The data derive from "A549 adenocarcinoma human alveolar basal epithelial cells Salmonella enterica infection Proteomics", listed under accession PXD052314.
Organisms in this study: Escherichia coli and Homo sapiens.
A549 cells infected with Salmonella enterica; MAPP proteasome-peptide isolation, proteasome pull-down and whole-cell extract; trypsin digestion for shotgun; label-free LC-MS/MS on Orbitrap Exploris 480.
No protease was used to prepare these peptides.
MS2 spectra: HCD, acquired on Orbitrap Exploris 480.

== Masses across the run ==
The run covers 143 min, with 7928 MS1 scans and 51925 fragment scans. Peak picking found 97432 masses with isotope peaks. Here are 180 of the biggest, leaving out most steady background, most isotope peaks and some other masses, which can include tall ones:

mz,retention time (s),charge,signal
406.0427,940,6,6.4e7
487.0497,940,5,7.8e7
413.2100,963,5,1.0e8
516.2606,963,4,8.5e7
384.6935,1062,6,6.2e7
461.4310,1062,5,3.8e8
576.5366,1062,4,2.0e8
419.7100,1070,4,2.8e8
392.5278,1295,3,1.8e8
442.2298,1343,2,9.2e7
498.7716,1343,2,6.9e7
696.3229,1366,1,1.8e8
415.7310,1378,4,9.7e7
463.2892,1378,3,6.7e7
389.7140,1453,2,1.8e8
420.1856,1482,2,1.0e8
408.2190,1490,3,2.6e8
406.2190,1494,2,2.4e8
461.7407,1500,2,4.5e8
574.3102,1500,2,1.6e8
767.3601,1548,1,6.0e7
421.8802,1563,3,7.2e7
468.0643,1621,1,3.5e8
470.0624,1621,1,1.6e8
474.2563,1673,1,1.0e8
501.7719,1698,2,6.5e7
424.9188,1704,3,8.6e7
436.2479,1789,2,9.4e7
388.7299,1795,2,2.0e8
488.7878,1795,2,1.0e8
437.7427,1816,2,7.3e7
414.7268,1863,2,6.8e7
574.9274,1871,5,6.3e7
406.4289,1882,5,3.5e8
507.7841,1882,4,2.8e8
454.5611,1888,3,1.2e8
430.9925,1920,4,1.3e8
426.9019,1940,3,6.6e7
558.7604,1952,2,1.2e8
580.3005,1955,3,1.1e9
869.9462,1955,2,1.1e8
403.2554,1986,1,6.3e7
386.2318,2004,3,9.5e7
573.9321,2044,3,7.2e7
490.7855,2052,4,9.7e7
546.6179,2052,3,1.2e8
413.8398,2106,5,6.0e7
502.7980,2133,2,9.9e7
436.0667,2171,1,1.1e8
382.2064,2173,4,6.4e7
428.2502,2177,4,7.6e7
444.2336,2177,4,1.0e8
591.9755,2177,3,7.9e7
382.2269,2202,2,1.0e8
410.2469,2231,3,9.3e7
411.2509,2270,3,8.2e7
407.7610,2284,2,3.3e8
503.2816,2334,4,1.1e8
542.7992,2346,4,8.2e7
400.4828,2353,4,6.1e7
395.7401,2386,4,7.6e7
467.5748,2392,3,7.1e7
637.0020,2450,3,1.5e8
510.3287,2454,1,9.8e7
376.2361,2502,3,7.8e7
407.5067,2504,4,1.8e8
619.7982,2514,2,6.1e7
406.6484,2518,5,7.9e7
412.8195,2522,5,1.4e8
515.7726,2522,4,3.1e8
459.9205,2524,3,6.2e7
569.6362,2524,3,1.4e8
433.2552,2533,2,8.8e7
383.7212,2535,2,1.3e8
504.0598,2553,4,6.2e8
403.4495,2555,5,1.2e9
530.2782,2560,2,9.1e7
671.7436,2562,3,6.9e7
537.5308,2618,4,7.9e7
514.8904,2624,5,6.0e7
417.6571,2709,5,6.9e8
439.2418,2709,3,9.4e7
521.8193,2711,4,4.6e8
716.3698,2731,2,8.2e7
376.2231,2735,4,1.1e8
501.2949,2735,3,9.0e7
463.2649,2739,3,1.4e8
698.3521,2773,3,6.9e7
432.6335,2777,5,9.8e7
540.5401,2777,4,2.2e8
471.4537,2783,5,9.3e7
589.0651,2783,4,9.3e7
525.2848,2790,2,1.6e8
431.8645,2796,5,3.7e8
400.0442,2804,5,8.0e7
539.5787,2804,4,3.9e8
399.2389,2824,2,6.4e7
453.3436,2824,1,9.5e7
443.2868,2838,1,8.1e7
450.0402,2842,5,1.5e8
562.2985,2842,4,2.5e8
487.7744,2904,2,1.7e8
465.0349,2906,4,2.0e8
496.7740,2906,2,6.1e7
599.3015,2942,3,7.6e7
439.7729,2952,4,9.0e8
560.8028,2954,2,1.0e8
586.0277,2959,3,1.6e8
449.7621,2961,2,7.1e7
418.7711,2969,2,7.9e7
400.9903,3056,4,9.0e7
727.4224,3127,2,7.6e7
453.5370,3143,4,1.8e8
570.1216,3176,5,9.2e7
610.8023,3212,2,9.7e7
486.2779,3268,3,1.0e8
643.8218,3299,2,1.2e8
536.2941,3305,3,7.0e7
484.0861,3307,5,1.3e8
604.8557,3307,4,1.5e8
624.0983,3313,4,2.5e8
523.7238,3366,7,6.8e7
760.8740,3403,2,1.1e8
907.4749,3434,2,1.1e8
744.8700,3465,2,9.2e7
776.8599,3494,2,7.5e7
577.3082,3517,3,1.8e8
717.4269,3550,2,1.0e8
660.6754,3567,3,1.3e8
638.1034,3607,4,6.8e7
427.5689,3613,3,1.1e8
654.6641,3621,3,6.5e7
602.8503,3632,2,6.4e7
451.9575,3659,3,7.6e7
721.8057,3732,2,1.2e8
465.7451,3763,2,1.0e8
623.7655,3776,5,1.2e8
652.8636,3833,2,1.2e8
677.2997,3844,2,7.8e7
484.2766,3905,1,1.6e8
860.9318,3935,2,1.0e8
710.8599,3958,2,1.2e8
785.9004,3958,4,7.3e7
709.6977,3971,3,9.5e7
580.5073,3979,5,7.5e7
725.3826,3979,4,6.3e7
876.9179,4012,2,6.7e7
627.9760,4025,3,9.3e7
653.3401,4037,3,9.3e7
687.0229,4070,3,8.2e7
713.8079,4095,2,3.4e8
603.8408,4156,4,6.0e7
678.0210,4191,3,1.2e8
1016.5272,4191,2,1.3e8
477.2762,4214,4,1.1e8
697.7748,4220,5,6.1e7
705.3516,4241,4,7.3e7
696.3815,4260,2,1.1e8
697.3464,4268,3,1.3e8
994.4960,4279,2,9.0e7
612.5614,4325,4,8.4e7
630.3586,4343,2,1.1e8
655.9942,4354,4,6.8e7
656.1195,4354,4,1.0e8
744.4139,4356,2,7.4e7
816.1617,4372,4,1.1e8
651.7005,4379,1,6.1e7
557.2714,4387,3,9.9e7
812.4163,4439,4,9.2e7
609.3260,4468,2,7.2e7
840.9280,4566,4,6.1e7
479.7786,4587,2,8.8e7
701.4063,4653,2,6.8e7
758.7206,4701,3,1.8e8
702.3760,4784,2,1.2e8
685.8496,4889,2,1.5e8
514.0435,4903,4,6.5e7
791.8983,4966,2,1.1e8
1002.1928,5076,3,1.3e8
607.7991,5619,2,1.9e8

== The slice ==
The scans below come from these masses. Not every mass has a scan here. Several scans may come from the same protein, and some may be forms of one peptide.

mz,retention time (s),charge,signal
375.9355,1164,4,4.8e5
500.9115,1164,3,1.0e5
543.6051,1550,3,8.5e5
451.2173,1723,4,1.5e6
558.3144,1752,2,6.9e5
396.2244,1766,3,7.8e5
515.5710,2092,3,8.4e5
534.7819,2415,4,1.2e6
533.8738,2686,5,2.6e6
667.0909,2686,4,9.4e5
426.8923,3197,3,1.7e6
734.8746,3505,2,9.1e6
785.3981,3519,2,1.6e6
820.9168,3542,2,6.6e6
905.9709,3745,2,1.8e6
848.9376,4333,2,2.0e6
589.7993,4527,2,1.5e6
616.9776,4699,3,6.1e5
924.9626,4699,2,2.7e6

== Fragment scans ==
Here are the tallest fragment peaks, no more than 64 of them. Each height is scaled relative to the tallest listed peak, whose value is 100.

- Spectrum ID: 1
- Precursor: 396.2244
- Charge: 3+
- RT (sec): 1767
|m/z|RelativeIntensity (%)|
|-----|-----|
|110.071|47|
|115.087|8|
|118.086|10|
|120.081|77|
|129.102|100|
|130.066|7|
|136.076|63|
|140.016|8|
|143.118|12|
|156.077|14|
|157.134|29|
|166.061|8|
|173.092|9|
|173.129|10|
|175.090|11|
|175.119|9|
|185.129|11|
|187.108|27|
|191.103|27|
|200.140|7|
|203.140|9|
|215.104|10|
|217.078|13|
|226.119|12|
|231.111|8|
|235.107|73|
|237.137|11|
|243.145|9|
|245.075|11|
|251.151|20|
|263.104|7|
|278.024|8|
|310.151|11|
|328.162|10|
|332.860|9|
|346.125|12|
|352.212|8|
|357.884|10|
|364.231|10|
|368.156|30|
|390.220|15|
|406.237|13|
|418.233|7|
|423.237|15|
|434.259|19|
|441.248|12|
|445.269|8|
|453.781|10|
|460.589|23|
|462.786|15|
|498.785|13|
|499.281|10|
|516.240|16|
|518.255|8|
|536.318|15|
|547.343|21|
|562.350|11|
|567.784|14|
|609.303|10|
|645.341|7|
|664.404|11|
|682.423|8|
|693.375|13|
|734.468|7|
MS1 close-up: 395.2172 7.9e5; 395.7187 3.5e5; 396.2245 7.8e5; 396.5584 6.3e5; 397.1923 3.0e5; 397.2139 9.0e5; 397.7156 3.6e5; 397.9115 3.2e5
Assigned peaks: 191.103 = y2 | 328.162 = y3 | 441.248 = y4 | 682.423 = y6 | 462.786 = y8^2 | 536.318 = y9^2 | 357.884 = y9^3 | 263.104 = b2 | 498.785 = b8^2 | 173.092 = y2-H2O | 310.151 = y3-H2O | 423.237 = y4-H2O | 664.404 = y6-H2O | 453.781 = y8-H2O^2 | 235.107 = a2 | 390.220 = parent-H2O^3 | 110.071 = H immonium | 120.081 = F immonium
Assignment: DFNKKILHTA
Certainty: near certain
Source protein: Serine/threonine-protein phosphatase 2A 55 kDa regulatory subunit B alpha isoform (PPP2R2A, P63151) (or a close relative)

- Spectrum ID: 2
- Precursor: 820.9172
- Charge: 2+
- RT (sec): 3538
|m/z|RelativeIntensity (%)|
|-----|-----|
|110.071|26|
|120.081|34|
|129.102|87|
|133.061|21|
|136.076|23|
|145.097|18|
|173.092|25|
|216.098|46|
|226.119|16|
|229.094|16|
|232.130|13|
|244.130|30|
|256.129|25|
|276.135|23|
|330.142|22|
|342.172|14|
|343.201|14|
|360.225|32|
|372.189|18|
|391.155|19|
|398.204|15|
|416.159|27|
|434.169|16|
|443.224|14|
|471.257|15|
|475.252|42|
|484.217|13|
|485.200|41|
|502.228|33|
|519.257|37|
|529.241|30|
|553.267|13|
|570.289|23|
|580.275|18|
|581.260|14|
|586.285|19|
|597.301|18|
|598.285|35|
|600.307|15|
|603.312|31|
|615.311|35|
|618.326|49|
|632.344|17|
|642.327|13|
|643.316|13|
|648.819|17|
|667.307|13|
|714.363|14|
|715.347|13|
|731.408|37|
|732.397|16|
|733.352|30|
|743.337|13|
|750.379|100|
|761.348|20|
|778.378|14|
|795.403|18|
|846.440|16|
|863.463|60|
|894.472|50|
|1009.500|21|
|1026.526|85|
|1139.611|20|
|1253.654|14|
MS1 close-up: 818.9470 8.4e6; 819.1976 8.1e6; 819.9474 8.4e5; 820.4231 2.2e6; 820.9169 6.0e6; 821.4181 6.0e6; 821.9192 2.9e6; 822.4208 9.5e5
Assigned peaks: 133.061 = y1 | 232.130 = y2 | 360.225 = y3 | 475.252 = y4 | 603.312 = y5 | 750.379 = y6 | 863.463 = y7 | 1026.526 = y8 | 1139.611 = y9 | 1253.654 = y10 | 173.092 = b2 | 502.228 = b5 | 615.311 = b6 | 778.378 = b7 | 343.201 = y3-NH3 | 586.285 = y5-NH3 | 733.352 = y6-NH3 | 846.440 = y7-NH3 | 1009.500 = y8-NH3 | 618.326 = y10-H2O^2 | 256.129 = b3-H2O | 484.217 = b5-H2O | 485.200 = b5-NH3 | 597.301 = b6-H2O | 598.285 = b6-NH3 | 761.348 = b7-NH3 | 145.097 = a2 | 216.098 = int TN | 229.094 = int NN | 244.130 = int DK | 276.135 = int FQ | 330.142 = int TNN | 372.189 = int QDK | 443.224 = int TNNL | 471.257 = int QDKV | 519.257 = int FQDK | 120.081 = F immonium | 136.076 = Y immonium
Assignment: ATTNNLYIFQDKVN
Certainty: near certain
Source protein: Serine/threonine-protein phosphatase 2A 55 kDa regulatory subunit B alpha isoform (PPP2R2A, P63151)

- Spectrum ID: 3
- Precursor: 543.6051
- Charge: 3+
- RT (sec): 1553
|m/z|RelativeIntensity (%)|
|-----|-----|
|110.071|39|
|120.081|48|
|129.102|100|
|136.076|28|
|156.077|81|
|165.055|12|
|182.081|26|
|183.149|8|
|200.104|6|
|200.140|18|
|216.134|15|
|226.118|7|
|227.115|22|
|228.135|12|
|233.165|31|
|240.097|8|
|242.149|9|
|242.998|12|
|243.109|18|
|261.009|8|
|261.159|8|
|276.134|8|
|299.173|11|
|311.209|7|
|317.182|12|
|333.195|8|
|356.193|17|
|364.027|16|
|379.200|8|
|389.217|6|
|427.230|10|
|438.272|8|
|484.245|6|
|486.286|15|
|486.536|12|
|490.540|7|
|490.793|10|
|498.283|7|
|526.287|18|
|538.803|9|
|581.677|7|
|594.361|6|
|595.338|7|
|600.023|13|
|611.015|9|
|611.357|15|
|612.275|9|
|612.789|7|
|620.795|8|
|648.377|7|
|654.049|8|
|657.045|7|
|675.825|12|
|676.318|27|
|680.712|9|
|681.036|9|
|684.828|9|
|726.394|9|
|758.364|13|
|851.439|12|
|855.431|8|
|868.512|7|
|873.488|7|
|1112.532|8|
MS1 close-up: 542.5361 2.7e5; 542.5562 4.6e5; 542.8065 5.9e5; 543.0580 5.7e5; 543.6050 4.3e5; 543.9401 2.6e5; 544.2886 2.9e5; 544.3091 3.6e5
Assigned peaks: 156.077 = y1 | 243.109 = y2 | 484.245 = y4 | 726.394 = y6 | 855.431 = y7 | 1112.532 = y9 | 620.795 = y10^2 | 684.828 = y11^2 | 758.364 = y12^2 | 261.159 = b2 | 389.217 = b3 | 675.825 = y11-H2O^2 | 676.318 = y11-NH3^2 | 233.165 = a2 | 110.071 = H immonium | 120.081 = F immonium
Assignment: IFQQEQENKIQSH
Certainty: near certain
Source protein: Serine/threonine-protein phosphatase 2A 55 kDa regulatory subunit B alpha isoform (PPP2R2A, P63151)

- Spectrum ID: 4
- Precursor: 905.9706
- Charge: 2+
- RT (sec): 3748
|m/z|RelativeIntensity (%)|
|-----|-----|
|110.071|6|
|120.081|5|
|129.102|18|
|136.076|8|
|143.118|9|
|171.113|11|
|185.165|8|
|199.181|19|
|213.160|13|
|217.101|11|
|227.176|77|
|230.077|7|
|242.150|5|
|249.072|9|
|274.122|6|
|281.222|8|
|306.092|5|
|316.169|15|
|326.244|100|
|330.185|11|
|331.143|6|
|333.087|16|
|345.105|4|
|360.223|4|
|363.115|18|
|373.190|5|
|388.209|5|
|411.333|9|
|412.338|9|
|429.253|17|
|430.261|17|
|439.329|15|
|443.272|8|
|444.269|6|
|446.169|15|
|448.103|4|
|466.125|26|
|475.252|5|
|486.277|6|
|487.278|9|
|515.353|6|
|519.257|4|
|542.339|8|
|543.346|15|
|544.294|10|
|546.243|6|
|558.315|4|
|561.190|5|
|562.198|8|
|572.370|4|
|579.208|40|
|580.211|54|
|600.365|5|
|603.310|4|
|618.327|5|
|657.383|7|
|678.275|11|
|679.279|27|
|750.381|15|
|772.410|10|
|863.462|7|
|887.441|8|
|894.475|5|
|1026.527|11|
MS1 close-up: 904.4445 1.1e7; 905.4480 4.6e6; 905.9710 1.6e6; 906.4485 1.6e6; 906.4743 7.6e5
Relative to scan 2, this peptide measures about 170.11 Da heavier. Shared peaks include scan 2's y3, y4, y5, y6, y7 and y8.
Assigned peaks: 360.223 = y3 | 475.252 = y4 | 603.310 = y5 | 750.381 = y6 | 863.462 = y7 | 1026.527 = y8 | 171.113 = b2 | 242.150 = b3 | 618.327 = y10-H2O^2 | 143.118 = a2 | 120.081 = F immonium | 136.076 = Y immonium
Assignment: AVATTNNLYIFQDKVN
Certainty: very likely
Source protein: Serine/threonine-protein phosphatase 2A 55 kDa regulatory subunit B alpha isoform (PPP2R2A, P63151)

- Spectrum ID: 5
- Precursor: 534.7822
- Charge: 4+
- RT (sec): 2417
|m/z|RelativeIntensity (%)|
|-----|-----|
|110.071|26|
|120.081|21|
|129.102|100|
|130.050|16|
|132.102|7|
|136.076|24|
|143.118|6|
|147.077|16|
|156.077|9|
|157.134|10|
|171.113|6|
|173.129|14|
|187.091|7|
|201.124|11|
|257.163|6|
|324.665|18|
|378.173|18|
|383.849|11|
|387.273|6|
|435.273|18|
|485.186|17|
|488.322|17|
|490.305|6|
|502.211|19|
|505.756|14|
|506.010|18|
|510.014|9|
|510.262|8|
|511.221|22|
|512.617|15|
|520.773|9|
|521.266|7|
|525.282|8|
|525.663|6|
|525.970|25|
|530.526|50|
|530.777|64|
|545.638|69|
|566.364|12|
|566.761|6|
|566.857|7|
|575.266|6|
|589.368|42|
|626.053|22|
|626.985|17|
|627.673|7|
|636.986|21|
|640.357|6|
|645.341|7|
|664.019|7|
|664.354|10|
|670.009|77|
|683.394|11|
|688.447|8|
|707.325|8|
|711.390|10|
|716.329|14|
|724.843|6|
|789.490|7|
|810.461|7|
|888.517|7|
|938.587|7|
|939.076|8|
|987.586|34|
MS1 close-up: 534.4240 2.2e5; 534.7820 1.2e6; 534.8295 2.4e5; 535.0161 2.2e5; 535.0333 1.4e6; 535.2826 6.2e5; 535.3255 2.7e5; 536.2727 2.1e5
Assigned peaks: 387.273 = y3 | 488.322 = y4 | 589.368 = y5 | 789.490 = y7 | 987.586 = y9 | 711.390 = y12^2 | 545.638 = y14^3 | 670.009 = y17^3 | 502.211 = b4 | 575.266 = b9^2 | 383.849 = b9^3 | 724.843 = b12^2 | 257.163 = y2-NH3 | 485.186 = b4-NH3 | 566.761 = b9-NH3^2 | 716.329 = b12-NH3^2 | 530.526 = parent-NH3^4 | 173.129 = int TV-CO | 201.124 = int TV | 136.076 = Y immonium | 530.777 = parent-NH3^4+i
Assignment: KEEDGRYRDPTTVTTLRV
Certainty: near certain
Source protein: Serine/threonine-protein phosphatase 2A 55 kDa regulatory subunit B alpha isoform (PPP2R2A, P63151)

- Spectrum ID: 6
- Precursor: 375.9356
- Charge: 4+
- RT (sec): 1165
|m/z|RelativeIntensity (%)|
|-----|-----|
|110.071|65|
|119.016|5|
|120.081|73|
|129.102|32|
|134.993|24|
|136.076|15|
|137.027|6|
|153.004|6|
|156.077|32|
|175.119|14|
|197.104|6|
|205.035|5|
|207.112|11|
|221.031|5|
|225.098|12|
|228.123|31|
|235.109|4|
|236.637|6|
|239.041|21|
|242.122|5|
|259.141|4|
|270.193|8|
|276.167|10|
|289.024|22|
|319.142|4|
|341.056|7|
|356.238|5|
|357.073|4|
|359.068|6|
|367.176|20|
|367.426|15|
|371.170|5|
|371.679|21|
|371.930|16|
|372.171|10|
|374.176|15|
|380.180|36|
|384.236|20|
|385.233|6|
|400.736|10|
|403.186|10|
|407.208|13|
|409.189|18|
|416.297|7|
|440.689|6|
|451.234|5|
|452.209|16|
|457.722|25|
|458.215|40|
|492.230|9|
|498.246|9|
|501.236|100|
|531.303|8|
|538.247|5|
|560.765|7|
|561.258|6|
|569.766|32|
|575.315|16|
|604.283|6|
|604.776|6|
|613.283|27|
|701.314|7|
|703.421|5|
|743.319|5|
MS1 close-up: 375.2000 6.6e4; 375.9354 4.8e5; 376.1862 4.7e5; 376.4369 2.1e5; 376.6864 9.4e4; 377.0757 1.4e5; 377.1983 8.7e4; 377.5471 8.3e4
Assigned peaks: 175.119 = y1 | 407.208 = y3 | 538.247 = y4 | 701.314 = y5 | 457.722 = y7^2 | 501.236 = y8^2 | 569.766 = y9^2 | 380.180 = y9^3 | 458.215 = y11^3 | 276.167 = b2 | 613.283 = b10^2 | 409.189 = b10^3 | 492.230 = y8-H2O^2 | 560.765 = y9-H2O^2 | 561.258 = y9-NH3^2 | 259.141 = b2-NH3 | 242.122 = b4-NH3^2 | 604.283 = b10-H2O^2 | 604.776 = b10-NH3^2 | 371.679 = parent-NH3^4 | 197.104 = int SH-CO | 207.112 = int FS-CO | 225.098 = int SH | 235.109 = int FS | 110.071 = H immonium | 120.081 = F immonium | 136.076 = Y immonium | 371.930 = parent-NH3^4+i
Assignment: KFSHSGRYMMTR
Certainty: near certain
Source protein: Serine/threonine-protein phosphatase 2A 55 kDa regulatory subunit B alpha isoform (PPP2R2A, P63151) (or a close relative)

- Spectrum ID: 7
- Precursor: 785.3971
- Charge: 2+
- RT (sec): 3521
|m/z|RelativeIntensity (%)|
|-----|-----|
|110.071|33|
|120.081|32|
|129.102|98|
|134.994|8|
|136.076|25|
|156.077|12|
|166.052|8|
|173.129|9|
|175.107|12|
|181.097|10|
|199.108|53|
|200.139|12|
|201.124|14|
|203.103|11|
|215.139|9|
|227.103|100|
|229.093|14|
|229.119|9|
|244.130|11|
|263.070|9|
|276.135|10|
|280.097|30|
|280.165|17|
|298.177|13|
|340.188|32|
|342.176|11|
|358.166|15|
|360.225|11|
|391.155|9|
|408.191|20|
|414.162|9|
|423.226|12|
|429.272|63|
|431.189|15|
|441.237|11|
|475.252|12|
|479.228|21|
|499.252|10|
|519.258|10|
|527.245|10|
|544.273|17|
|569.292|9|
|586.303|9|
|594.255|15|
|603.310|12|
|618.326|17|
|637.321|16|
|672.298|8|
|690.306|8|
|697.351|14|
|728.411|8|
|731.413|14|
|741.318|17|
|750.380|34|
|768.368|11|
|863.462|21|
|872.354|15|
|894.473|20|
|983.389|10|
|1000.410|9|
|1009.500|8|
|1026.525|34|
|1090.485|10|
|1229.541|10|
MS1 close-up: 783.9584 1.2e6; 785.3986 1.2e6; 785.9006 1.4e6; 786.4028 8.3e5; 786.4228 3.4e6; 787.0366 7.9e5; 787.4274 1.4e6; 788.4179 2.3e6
Against scan 2, the neutral mass is about 71.04 Da lighter. Shared peaks include scan 2's y3, y4, y5, y6, y7 and y8. Shifted by that mass: scan 2's b5 to 431.189 (b4 here), b6 to 544.273 (b5 here).
Assigned peaks: 360.225 = y3 | 475.252 = y4 | 603.310 = y5 | 750.380 = y6 | 863.462 = y7 | 1026.525 = y8 | 203.103 = b2 | 431.189 = b4 | 544.273 = b5 | 423.226 = y7-H2O^2 | 1009.500 = y8-NH3 | 618.326 = y10-H2O^2 | 414.162 = b4-NH3 | 527.245 = b5-NH3 | 690.306 = b6-NH3 | 175.107 = a2 | 342.176 = int NNL | 519.258 = int FQDK | 120.081 = F immonium | 136.076 = Y immonium
Assignment: TTNNLYIFQDKVN
Certainty: near certain
Source protein: Serine/threonine-protein phosphatase 2A 55 kDa regulatory subunit B alpha isoform (PPP2R2A, P63151)

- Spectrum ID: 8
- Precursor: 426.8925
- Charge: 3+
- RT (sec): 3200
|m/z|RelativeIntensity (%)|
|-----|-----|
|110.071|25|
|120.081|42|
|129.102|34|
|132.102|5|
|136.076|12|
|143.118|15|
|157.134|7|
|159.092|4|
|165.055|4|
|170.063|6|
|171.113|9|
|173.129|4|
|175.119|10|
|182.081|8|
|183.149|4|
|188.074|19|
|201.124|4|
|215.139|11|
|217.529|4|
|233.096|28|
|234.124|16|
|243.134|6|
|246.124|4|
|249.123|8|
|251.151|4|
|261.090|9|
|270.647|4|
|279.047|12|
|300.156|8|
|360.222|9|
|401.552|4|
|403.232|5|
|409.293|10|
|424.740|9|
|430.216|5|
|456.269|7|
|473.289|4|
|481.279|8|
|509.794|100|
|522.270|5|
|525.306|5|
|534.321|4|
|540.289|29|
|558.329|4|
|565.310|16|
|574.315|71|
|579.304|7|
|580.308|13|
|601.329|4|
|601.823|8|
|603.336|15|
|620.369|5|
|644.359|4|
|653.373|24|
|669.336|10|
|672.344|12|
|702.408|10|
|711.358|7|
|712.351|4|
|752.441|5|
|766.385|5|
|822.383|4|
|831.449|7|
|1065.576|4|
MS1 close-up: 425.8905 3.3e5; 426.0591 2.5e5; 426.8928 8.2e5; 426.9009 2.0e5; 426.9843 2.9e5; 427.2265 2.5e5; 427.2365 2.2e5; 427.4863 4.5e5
Assigned peaks: 175.119 = y1 | 473.289 = y4 | 620.369 = y5 | 360.222 = y6^2 | 424.740 = y7^2 | 481.279 = y8^2 | 509.794 = y9^2 | 574.315 = y10^2 | 261.090 = b2 | 456.269 = y4-NH3 | 603.336 = y5-NH3 | 702.408 = y6-NH3 | 831.449 = y7-NH3 | 565.310 = y10-H2O^2 | 233.096 = a2 | 143.118 = int GL-CO | 171.113 = int GL | 300.156 = int EGL | 120.081 = F immonium
Assignment: MEGLEVFARAR
Certainty: near certain
Source protein: N-alpha-acetyltransferase 80 (NAA80, Q93015)
Probably co-isolated: LEFLHANQVIHRDI, 4+, precursor 426.99. Ions: 132.102 = y1 | 243.134 = b2 | 403.232 = y3 | 540.289 = y4 | 653.373 = y5 | 752.441 = y6 | 1065.576 = y9

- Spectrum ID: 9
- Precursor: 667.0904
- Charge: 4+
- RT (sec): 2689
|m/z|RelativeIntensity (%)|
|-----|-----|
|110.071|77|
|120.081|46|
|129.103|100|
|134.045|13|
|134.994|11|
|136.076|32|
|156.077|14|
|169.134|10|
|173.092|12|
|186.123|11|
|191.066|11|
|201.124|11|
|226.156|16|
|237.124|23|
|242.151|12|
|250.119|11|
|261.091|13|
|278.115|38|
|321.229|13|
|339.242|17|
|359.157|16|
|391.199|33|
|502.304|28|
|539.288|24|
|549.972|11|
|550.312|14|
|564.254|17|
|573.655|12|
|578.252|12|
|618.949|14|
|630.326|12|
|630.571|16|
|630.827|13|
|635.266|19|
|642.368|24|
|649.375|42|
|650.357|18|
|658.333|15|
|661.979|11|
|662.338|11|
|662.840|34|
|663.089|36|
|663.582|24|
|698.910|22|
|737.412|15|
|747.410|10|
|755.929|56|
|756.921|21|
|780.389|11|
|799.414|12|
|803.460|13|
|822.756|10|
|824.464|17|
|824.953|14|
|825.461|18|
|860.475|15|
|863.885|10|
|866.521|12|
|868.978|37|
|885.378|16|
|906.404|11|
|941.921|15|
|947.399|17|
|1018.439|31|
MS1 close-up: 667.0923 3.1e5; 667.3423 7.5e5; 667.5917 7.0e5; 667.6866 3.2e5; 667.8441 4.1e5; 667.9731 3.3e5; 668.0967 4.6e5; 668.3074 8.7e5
Assigned peaks: 799.414 = y7 | 642.368 = y11^2 | 698.910 = y12^2 | 755.929 = y13^2 | 824.464 = y14^2 | 549.972 = y14^3 | 573.655 = y15^3 | 947.399 = b8 | 1018.439 = b9 | 578.252 = b10^2 | 635.266 = b11^2 | 391.199 = y7-H2O^2 | 747.410 = y13-NH3^2 | 662.840 = parent-NH3^4 | 110.071 = H immonium | 120.081 = F immonium | 663.089 = parent-NH3^4+i
Assignment: SNQNRSMEAHNILSKRGFSVRSF
Certainty: very likely
Source protein: RNA polymerase II subunit A C-terminal domain phosphatase SSU72 (SSU72, Q9NP77)

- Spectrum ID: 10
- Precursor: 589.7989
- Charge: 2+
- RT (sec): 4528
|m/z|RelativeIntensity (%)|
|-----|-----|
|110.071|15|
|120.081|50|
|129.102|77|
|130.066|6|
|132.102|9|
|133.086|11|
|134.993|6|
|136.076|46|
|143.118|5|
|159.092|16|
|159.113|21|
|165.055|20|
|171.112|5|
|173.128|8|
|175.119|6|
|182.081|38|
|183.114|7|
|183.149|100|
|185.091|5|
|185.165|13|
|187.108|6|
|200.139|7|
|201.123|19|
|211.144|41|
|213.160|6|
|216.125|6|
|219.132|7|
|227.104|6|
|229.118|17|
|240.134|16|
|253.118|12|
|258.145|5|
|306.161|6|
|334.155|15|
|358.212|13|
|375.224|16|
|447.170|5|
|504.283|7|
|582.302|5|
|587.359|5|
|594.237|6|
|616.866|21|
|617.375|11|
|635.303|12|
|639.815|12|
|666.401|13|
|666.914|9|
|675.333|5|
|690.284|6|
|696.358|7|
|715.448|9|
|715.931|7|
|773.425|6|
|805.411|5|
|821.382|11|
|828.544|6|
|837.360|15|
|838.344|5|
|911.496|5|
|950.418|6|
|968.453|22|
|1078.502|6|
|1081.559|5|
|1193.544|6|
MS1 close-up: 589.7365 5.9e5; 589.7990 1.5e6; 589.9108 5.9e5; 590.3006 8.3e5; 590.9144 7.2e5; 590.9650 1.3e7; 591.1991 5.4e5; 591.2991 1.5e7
Assigned peaks: 132.102 = y1 | 375.224 = y3 | 635.303 = y5 | 821.382 = y6 | 968.453 = y7 | 211.144 = b2 | 358.212 = b3 | 675.333 = b5 | 229.118 = y2-H2O | 183.149 = a2 | 447.170 = int WME | 594.237 = int FWME | 120.081 = F immonium | 159.092 = W immonium
Assignment: PIFWMEKDI
Certainty: near certain
Source protein: N-alpha-acetyltransferase 80 (NAA80, Q93015)

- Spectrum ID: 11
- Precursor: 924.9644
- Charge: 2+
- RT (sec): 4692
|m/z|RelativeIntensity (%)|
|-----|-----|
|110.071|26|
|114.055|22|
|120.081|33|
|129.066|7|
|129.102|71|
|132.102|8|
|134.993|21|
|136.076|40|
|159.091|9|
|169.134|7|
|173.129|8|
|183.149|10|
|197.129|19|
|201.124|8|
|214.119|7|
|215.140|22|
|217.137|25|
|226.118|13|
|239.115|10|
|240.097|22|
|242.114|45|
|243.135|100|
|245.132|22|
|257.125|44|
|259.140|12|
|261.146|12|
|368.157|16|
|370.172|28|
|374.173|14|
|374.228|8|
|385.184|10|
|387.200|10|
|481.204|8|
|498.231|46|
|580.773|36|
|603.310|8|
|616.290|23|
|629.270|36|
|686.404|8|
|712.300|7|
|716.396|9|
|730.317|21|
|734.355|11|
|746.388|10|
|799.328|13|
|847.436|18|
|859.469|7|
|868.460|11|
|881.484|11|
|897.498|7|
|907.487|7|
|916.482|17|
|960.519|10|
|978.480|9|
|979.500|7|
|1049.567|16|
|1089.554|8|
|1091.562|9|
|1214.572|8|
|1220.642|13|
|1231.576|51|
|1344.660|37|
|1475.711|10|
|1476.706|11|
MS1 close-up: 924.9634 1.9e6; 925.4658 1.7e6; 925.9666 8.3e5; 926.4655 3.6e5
Assigned peaks: 132.102 = y1 | 261.146 = y2 | 374.228 = y3 | 114.055 = b1 | 242.114 = b2 | 370.172 = b3 | 498.231 = b4 | 629.270 = b5 | 730.317 = b6 | 580.773 = b10^2 | 1231.576 = b11 | 616.290 = b11^2 | 1344.660 = b12 | 1475.711 = b13 | 243.135 = y2-H2O | 481.204 = b4-NH3 | 214.119 = a2 | 217.137 = int LM-CO | 245.132 = int LM | 257.125 = int QQ | 374.173 = int MLE | 385.184 = int QQQ | 1476.706 = b13+i
Assignment: [Acetyl]-AQQQMTSSQKALMLEL
Certainty: near certain
Source protein: Ubiquitin-conjugating enzyme E2 R2 (UBE2R2, Q712K3)

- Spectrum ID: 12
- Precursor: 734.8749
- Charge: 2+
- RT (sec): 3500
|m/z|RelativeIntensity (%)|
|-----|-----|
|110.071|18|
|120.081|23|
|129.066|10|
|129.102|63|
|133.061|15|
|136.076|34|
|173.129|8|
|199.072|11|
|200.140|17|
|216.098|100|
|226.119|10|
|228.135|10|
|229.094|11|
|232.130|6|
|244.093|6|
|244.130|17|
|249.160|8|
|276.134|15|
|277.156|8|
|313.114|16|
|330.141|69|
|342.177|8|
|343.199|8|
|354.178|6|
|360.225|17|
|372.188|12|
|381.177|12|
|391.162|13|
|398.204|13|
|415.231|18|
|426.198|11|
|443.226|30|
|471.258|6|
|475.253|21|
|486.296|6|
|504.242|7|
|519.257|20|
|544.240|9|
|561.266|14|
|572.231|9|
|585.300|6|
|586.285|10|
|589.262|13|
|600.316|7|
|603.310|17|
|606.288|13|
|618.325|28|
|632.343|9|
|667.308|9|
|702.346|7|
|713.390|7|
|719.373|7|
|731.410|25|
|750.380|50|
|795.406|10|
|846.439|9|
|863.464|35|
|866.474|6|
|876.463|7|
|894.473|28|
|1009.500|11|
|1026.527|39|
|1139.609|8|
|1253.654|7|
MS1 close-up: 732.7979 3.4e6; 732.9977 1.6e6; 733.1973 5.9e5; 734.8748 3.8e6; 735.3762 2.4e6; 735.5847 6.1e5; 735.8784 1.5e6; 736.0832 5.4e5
Compared with scan 7, the neutral mass is about 101.04 Da lighter. Shared peaks include scan 7's y3, y4, y5, y6, y7 and y8. Moved by the same mass: scan 7's b4 to 330.141 (b3 here), b5 to 443.226 (b4 here).
Assigned peaks: 133.061 = y1 | 232.130 = y2 | 360.225 = y3 | 475.253 = y4 | 603.310 = y5 | 750.380 = y6 | 863.464 = y7 | 1026.527 = y8 | 1139.609 = y9 | 1253.654 = y10 | 216.098 = b2 | 330.141 = b3 | 443.226 = b4 | 606.288 = b5 | 719.373 = b6 | 343.199 = y3-NH3 | 585.300 = y5-H2O | 586.285 = y5-NH3 | 846.439 = y7-NH3 | 1009.500 = y8-NH3 | 618.325 = y10-H2O^2 | 199.072 = b2-NH3 | 313.114 = b3-NH3 | 426.198 = b4-NH3 | 589.262 = b5-NH3 | 702.346 = b6-NH3 | 415.231 = a4 | 200.140 = int NL-CO | 228.135 = int NL | 229.094 = int NN | 244.093 = int QD | 244.130 = int DK | 249.160 = int LY-CO | 276.134 = int FQ | 277.156 = int LY | 342.177 = int NNL | 372.188 = int QDK | 391.162 = int FQD | 471.258 = int QDKV | 519.257 = int FQDK | 120.081 = F immonium | 136.076 = Y immonium
Assignment: TNNLYIFQDKVN
Certainty: near certain
Source protein: Serine/threonine-protein phosphatase 2A 55 kDa regulatory subunit B alpha isoform (PPP2R2A, P63151) (or a close relative)

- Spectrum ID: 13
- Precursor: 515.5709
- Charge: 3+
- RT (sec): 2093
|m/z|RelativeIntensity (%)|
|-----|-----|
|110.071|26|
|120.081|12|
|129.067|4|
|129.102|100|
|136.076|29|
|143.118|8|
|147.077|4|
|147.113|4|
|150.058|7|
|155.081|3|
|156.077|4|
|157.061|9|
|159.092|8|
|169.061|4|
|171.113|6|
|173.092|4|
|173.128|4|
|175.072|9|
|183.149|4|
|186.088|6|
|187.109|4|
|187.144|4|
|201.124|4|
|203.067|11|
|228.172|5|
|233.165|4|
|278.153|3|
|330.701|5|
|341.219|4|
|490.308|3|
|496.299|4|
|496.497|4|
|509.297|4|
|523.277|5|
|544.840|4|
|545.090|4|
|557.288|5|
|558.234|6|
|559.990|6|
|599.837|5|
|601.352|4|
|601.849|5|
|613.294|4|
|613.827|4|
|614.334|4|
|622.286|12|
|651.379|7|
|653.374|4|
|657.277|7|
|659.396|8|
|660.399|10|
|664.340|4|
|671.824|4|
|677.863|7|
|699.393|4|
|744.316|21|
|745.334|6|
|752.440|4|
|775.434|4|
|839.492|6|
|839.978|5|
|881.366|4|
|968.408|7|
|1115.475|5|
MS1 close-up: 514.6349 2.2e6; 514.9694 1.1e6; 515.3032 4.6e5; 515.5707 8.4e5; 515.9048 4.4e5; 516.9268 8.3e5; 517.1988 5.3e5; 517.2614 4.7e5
Assigned peaks: 150.058 = y1 | 657.277 = y5 | 744.316 = y6 | 881.366 = y7 | 968.408 = y8 | 1115.475 = y9 | 558.234 = y9^2 | 622.286 = y10^2 | 671.824 = y11^2 | 203.067 = b2 | 175.072 = a2 | 110.071 = H immonium | 120.081 = F immonium | 136.076 = Y immonium
Assignment: SDVKFSHSGRYMM
Certainty: near certain
Source protein: Serine/threonine-protein phosphatase 2A 55 kDa regulatory subunit B alpha isoform (PPP2R2A, P63151) (or a close relative)

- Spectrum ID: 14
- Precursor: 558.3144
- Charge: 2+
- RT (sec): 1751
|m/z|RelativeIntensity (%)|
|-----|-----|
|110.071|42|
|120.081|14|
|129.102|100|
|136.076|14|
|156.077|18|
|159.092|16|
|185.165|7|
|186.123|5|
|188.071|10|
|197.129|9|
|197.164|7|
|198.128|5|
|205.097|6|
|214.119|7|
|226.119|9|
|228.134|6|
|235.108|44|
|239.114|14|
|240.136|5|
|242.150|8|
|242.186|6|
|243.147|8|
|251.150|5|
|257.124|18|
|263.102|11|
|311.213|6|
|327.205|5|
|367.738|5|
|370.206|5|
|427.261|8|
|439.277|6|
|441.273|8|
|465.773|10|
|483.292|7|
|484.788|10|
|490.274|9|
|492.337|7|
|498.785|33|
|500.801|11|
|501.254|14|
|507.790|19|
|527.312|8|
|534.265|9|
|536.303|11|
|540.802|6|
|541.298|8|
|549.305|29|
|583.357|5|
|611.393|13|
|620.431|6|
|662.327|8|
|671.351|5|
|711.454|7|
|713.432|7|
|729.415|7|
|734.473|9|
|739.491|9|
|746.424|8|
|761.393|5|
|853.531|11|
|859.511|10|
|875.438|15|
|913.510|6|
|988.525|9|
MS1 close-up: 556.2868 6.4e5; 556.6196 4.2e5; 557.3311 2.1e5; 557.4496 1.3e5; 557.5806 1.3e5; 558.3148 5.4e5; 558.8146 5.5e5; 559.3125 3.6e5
Compared with scan 1, the neutral mass is about 71.04 Da lighter. Shared peaks include scan 1's b2 and b8^2. Shifted by that mass, divided by the ion's charge: that scan's y3 to 257.124 (y2 here), y4 to 370.206 (y3 here), y6 to 611.393 (y5 here), y8^2 to 427.261 (y7^2 here), y9^2 to 500.801 (y8^2 here).
Assigned peaks: 257.124 = y2 | 370.206 = y3 | 483.292 = y4 | 242.150 = y4^2 | 611.393 = y5 | 739.491 = y6 | 853.531 = y7 | 427.261 = y7^2 | 500.801 = y8^2 | 263.102 = b2 | 746.424 = b6 | 859.511 = b7 | 498.785 = b8^2 | 239.114 = y2-H2O | 490.274 = b8-NH3^2 | 235.108 = a2 | 549.305 = parent-H2O^2 | 110.071 = H immonium | 120.081 = F immonium
Assignment: DFNKKILHT
Certainty: near certain
Source protein: Serine/threonine-protein phosphatase 2A 55 kDa regulatory subunit B alpha isoform (PPP2R2A, P63151) (or a close relative)

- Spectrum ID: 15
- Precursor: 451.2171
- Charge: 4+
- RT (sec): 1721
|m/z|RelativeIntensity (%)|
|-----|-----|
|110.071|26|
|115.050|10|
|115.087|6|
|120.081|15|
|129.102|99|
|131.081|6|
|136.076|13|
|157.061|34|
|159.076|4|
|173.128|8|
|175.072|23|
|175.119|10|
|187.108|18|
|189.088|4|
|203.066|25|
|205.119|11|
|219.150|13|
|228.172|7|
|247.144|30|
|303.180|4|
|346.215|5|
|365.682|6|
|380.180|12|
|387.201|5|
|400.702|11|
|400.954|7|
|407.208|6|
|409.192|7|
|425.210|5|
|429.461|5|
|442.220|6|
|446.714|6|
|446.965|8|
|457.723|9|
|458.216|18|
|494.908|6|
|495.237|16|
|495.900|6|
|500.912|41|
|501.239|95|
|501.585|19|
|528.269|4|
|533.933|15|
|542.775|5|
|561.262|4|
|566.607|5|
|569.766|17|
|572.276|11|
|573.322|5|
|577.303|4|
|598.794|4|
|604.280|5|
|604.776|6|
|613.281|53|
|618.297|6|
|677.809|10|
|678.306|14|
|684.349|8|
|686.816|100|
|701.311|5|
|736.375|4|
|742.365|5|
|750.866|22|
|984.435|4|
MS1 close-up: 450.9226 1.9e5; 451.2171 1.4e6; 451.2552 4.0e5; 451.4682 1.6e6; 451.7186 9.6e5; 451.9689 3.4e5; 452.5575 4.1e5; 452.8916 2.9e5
Compared with scan 13, this peptide measures about 257.15 Da heavier. The peaks in common include scan 13's b2. Shifted by that mass, divided by the ion's charge: that scan's y1 to 407.208 (y3 here), y9^2 to 686.816 (y11^2 here), y10^2 to 750.866 (y12^2 here).
Assigned peaks: 175.119 = y1 | 407.208 = y3 | 701.311 = y5 | 457.723 = y7^2 | 501.239 = y8^2 | 569.766 = y9^2 | 380.180 = y9^3 | 613.281 = y10^2 | 409.192 = y10^3 | 686.816 = y11^2 | 458.216 = y11^3 | 750.866 = y12^2 | 500.912 = y12^3 | 533.933 = y13^3 | 400.702 = y13^4 | 572.276 = y14^3 | 429.461 = y14^4 | 203.066 = b2 | 577.303 = b5 | 984.435 = y8-NH3 | 561.262 = y9-NH3^2 | 604.280 = y10-H2O^2 | 604.776 = y10-NH3^2 | 677.809 = y11-H2O^2 | 678.306 = y11-NH3^2 | 175.072 = a2 | 446.714 = parent-H2O^4 | 446.965 = parent-NH3^4 | 228.172 = int VK | 110.071 = H immonium | 120.081 = F immonium | 136.076 = Y immonium | 400.954 = y13^4+i
Assignment: SDVKFSHSGRYMMTR
Certainty: near certain
Source protein: Serine/threonine-protein phosphatase 2A 55 kDa regulatory subunit B alpha isoform (PPP2R2A, P63151) (or a close relative)

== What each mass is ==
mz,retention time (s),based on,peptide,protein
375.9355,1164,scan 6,KFSHSGRYMMTR,PPP2R2A (or a close relative)
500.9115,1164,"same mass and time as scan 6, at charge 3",KFSHSGRYMMTR,PPP2R2A (or a close relative)
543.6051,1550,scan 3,IFQQEQENKIQSH,PPP2R2A
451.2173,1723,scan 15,SDVKFSHSGRYMMTR,PPP2R2A (or a close relative)
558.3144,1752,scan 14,DFNKKILHT,PPP2R2A (or a close relative)
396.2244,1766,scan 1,DFNKKILHTA,PPP2R2A (or a close relative)
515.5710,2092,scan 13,SDVKFSHSGRYMM,PPP2R2A (or a close relative)
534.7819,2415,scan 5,KEEDGRYRDPTTVTTLRV,PPP2R2A
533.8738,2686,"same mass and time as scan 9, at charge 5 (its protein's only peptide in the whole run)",SNQNRSMEAHNILSKRGFSVRSF,SSU72 (rests on one peptide)
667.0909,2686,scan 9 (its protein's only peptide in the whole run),SNQNRSMEAHNILSKRGFSVRSF,SSU72 (rests on one peptide)
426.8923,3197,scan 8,MEGLEVFARAR,NAA80
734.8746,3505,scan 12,TNNLYIFQDKVN,PPP2R2A (or a close relative)
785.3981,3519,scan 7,TTNNLYIFQDKVN,PPP2R2A
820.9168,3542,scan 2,ATTNNLYIFQDKVN,PPP2R2A
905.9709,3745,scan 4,AVATTNNLYIFQDKVN,PPP2R2A
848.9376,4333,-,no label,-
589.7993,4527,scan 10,PIFWMEKDI,NAA80
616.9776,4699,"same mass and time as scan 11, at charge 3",[Acetyl]-AQQQMTSSQKALMLEL,UBE2R2
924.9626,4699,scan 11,[Acetyl]-AQQQMTSSQKALMLEL,UBE2R2

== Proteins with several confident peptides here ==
- Scans 1, 2, 3, 4, 5, 6, 7, 12, 13, 14 and 15: 11 peptides of Serine/threonine-protein phosphatase 2A 55 kDa regulatory subunit B alpha isoform (PPP2R2A, P63151). These scans cover residues 54-66, 137-154, 289-303, 414-423 and 432-447 of its 447 residues. 6 of the peptides could also come from a close relative.
- Scans 8 and 10: 2 peptides of N-alpha-acetyltransferase 80 (NAA80, Q93015). These scans cover residues 157-167 and 278-286 of its 286 residues.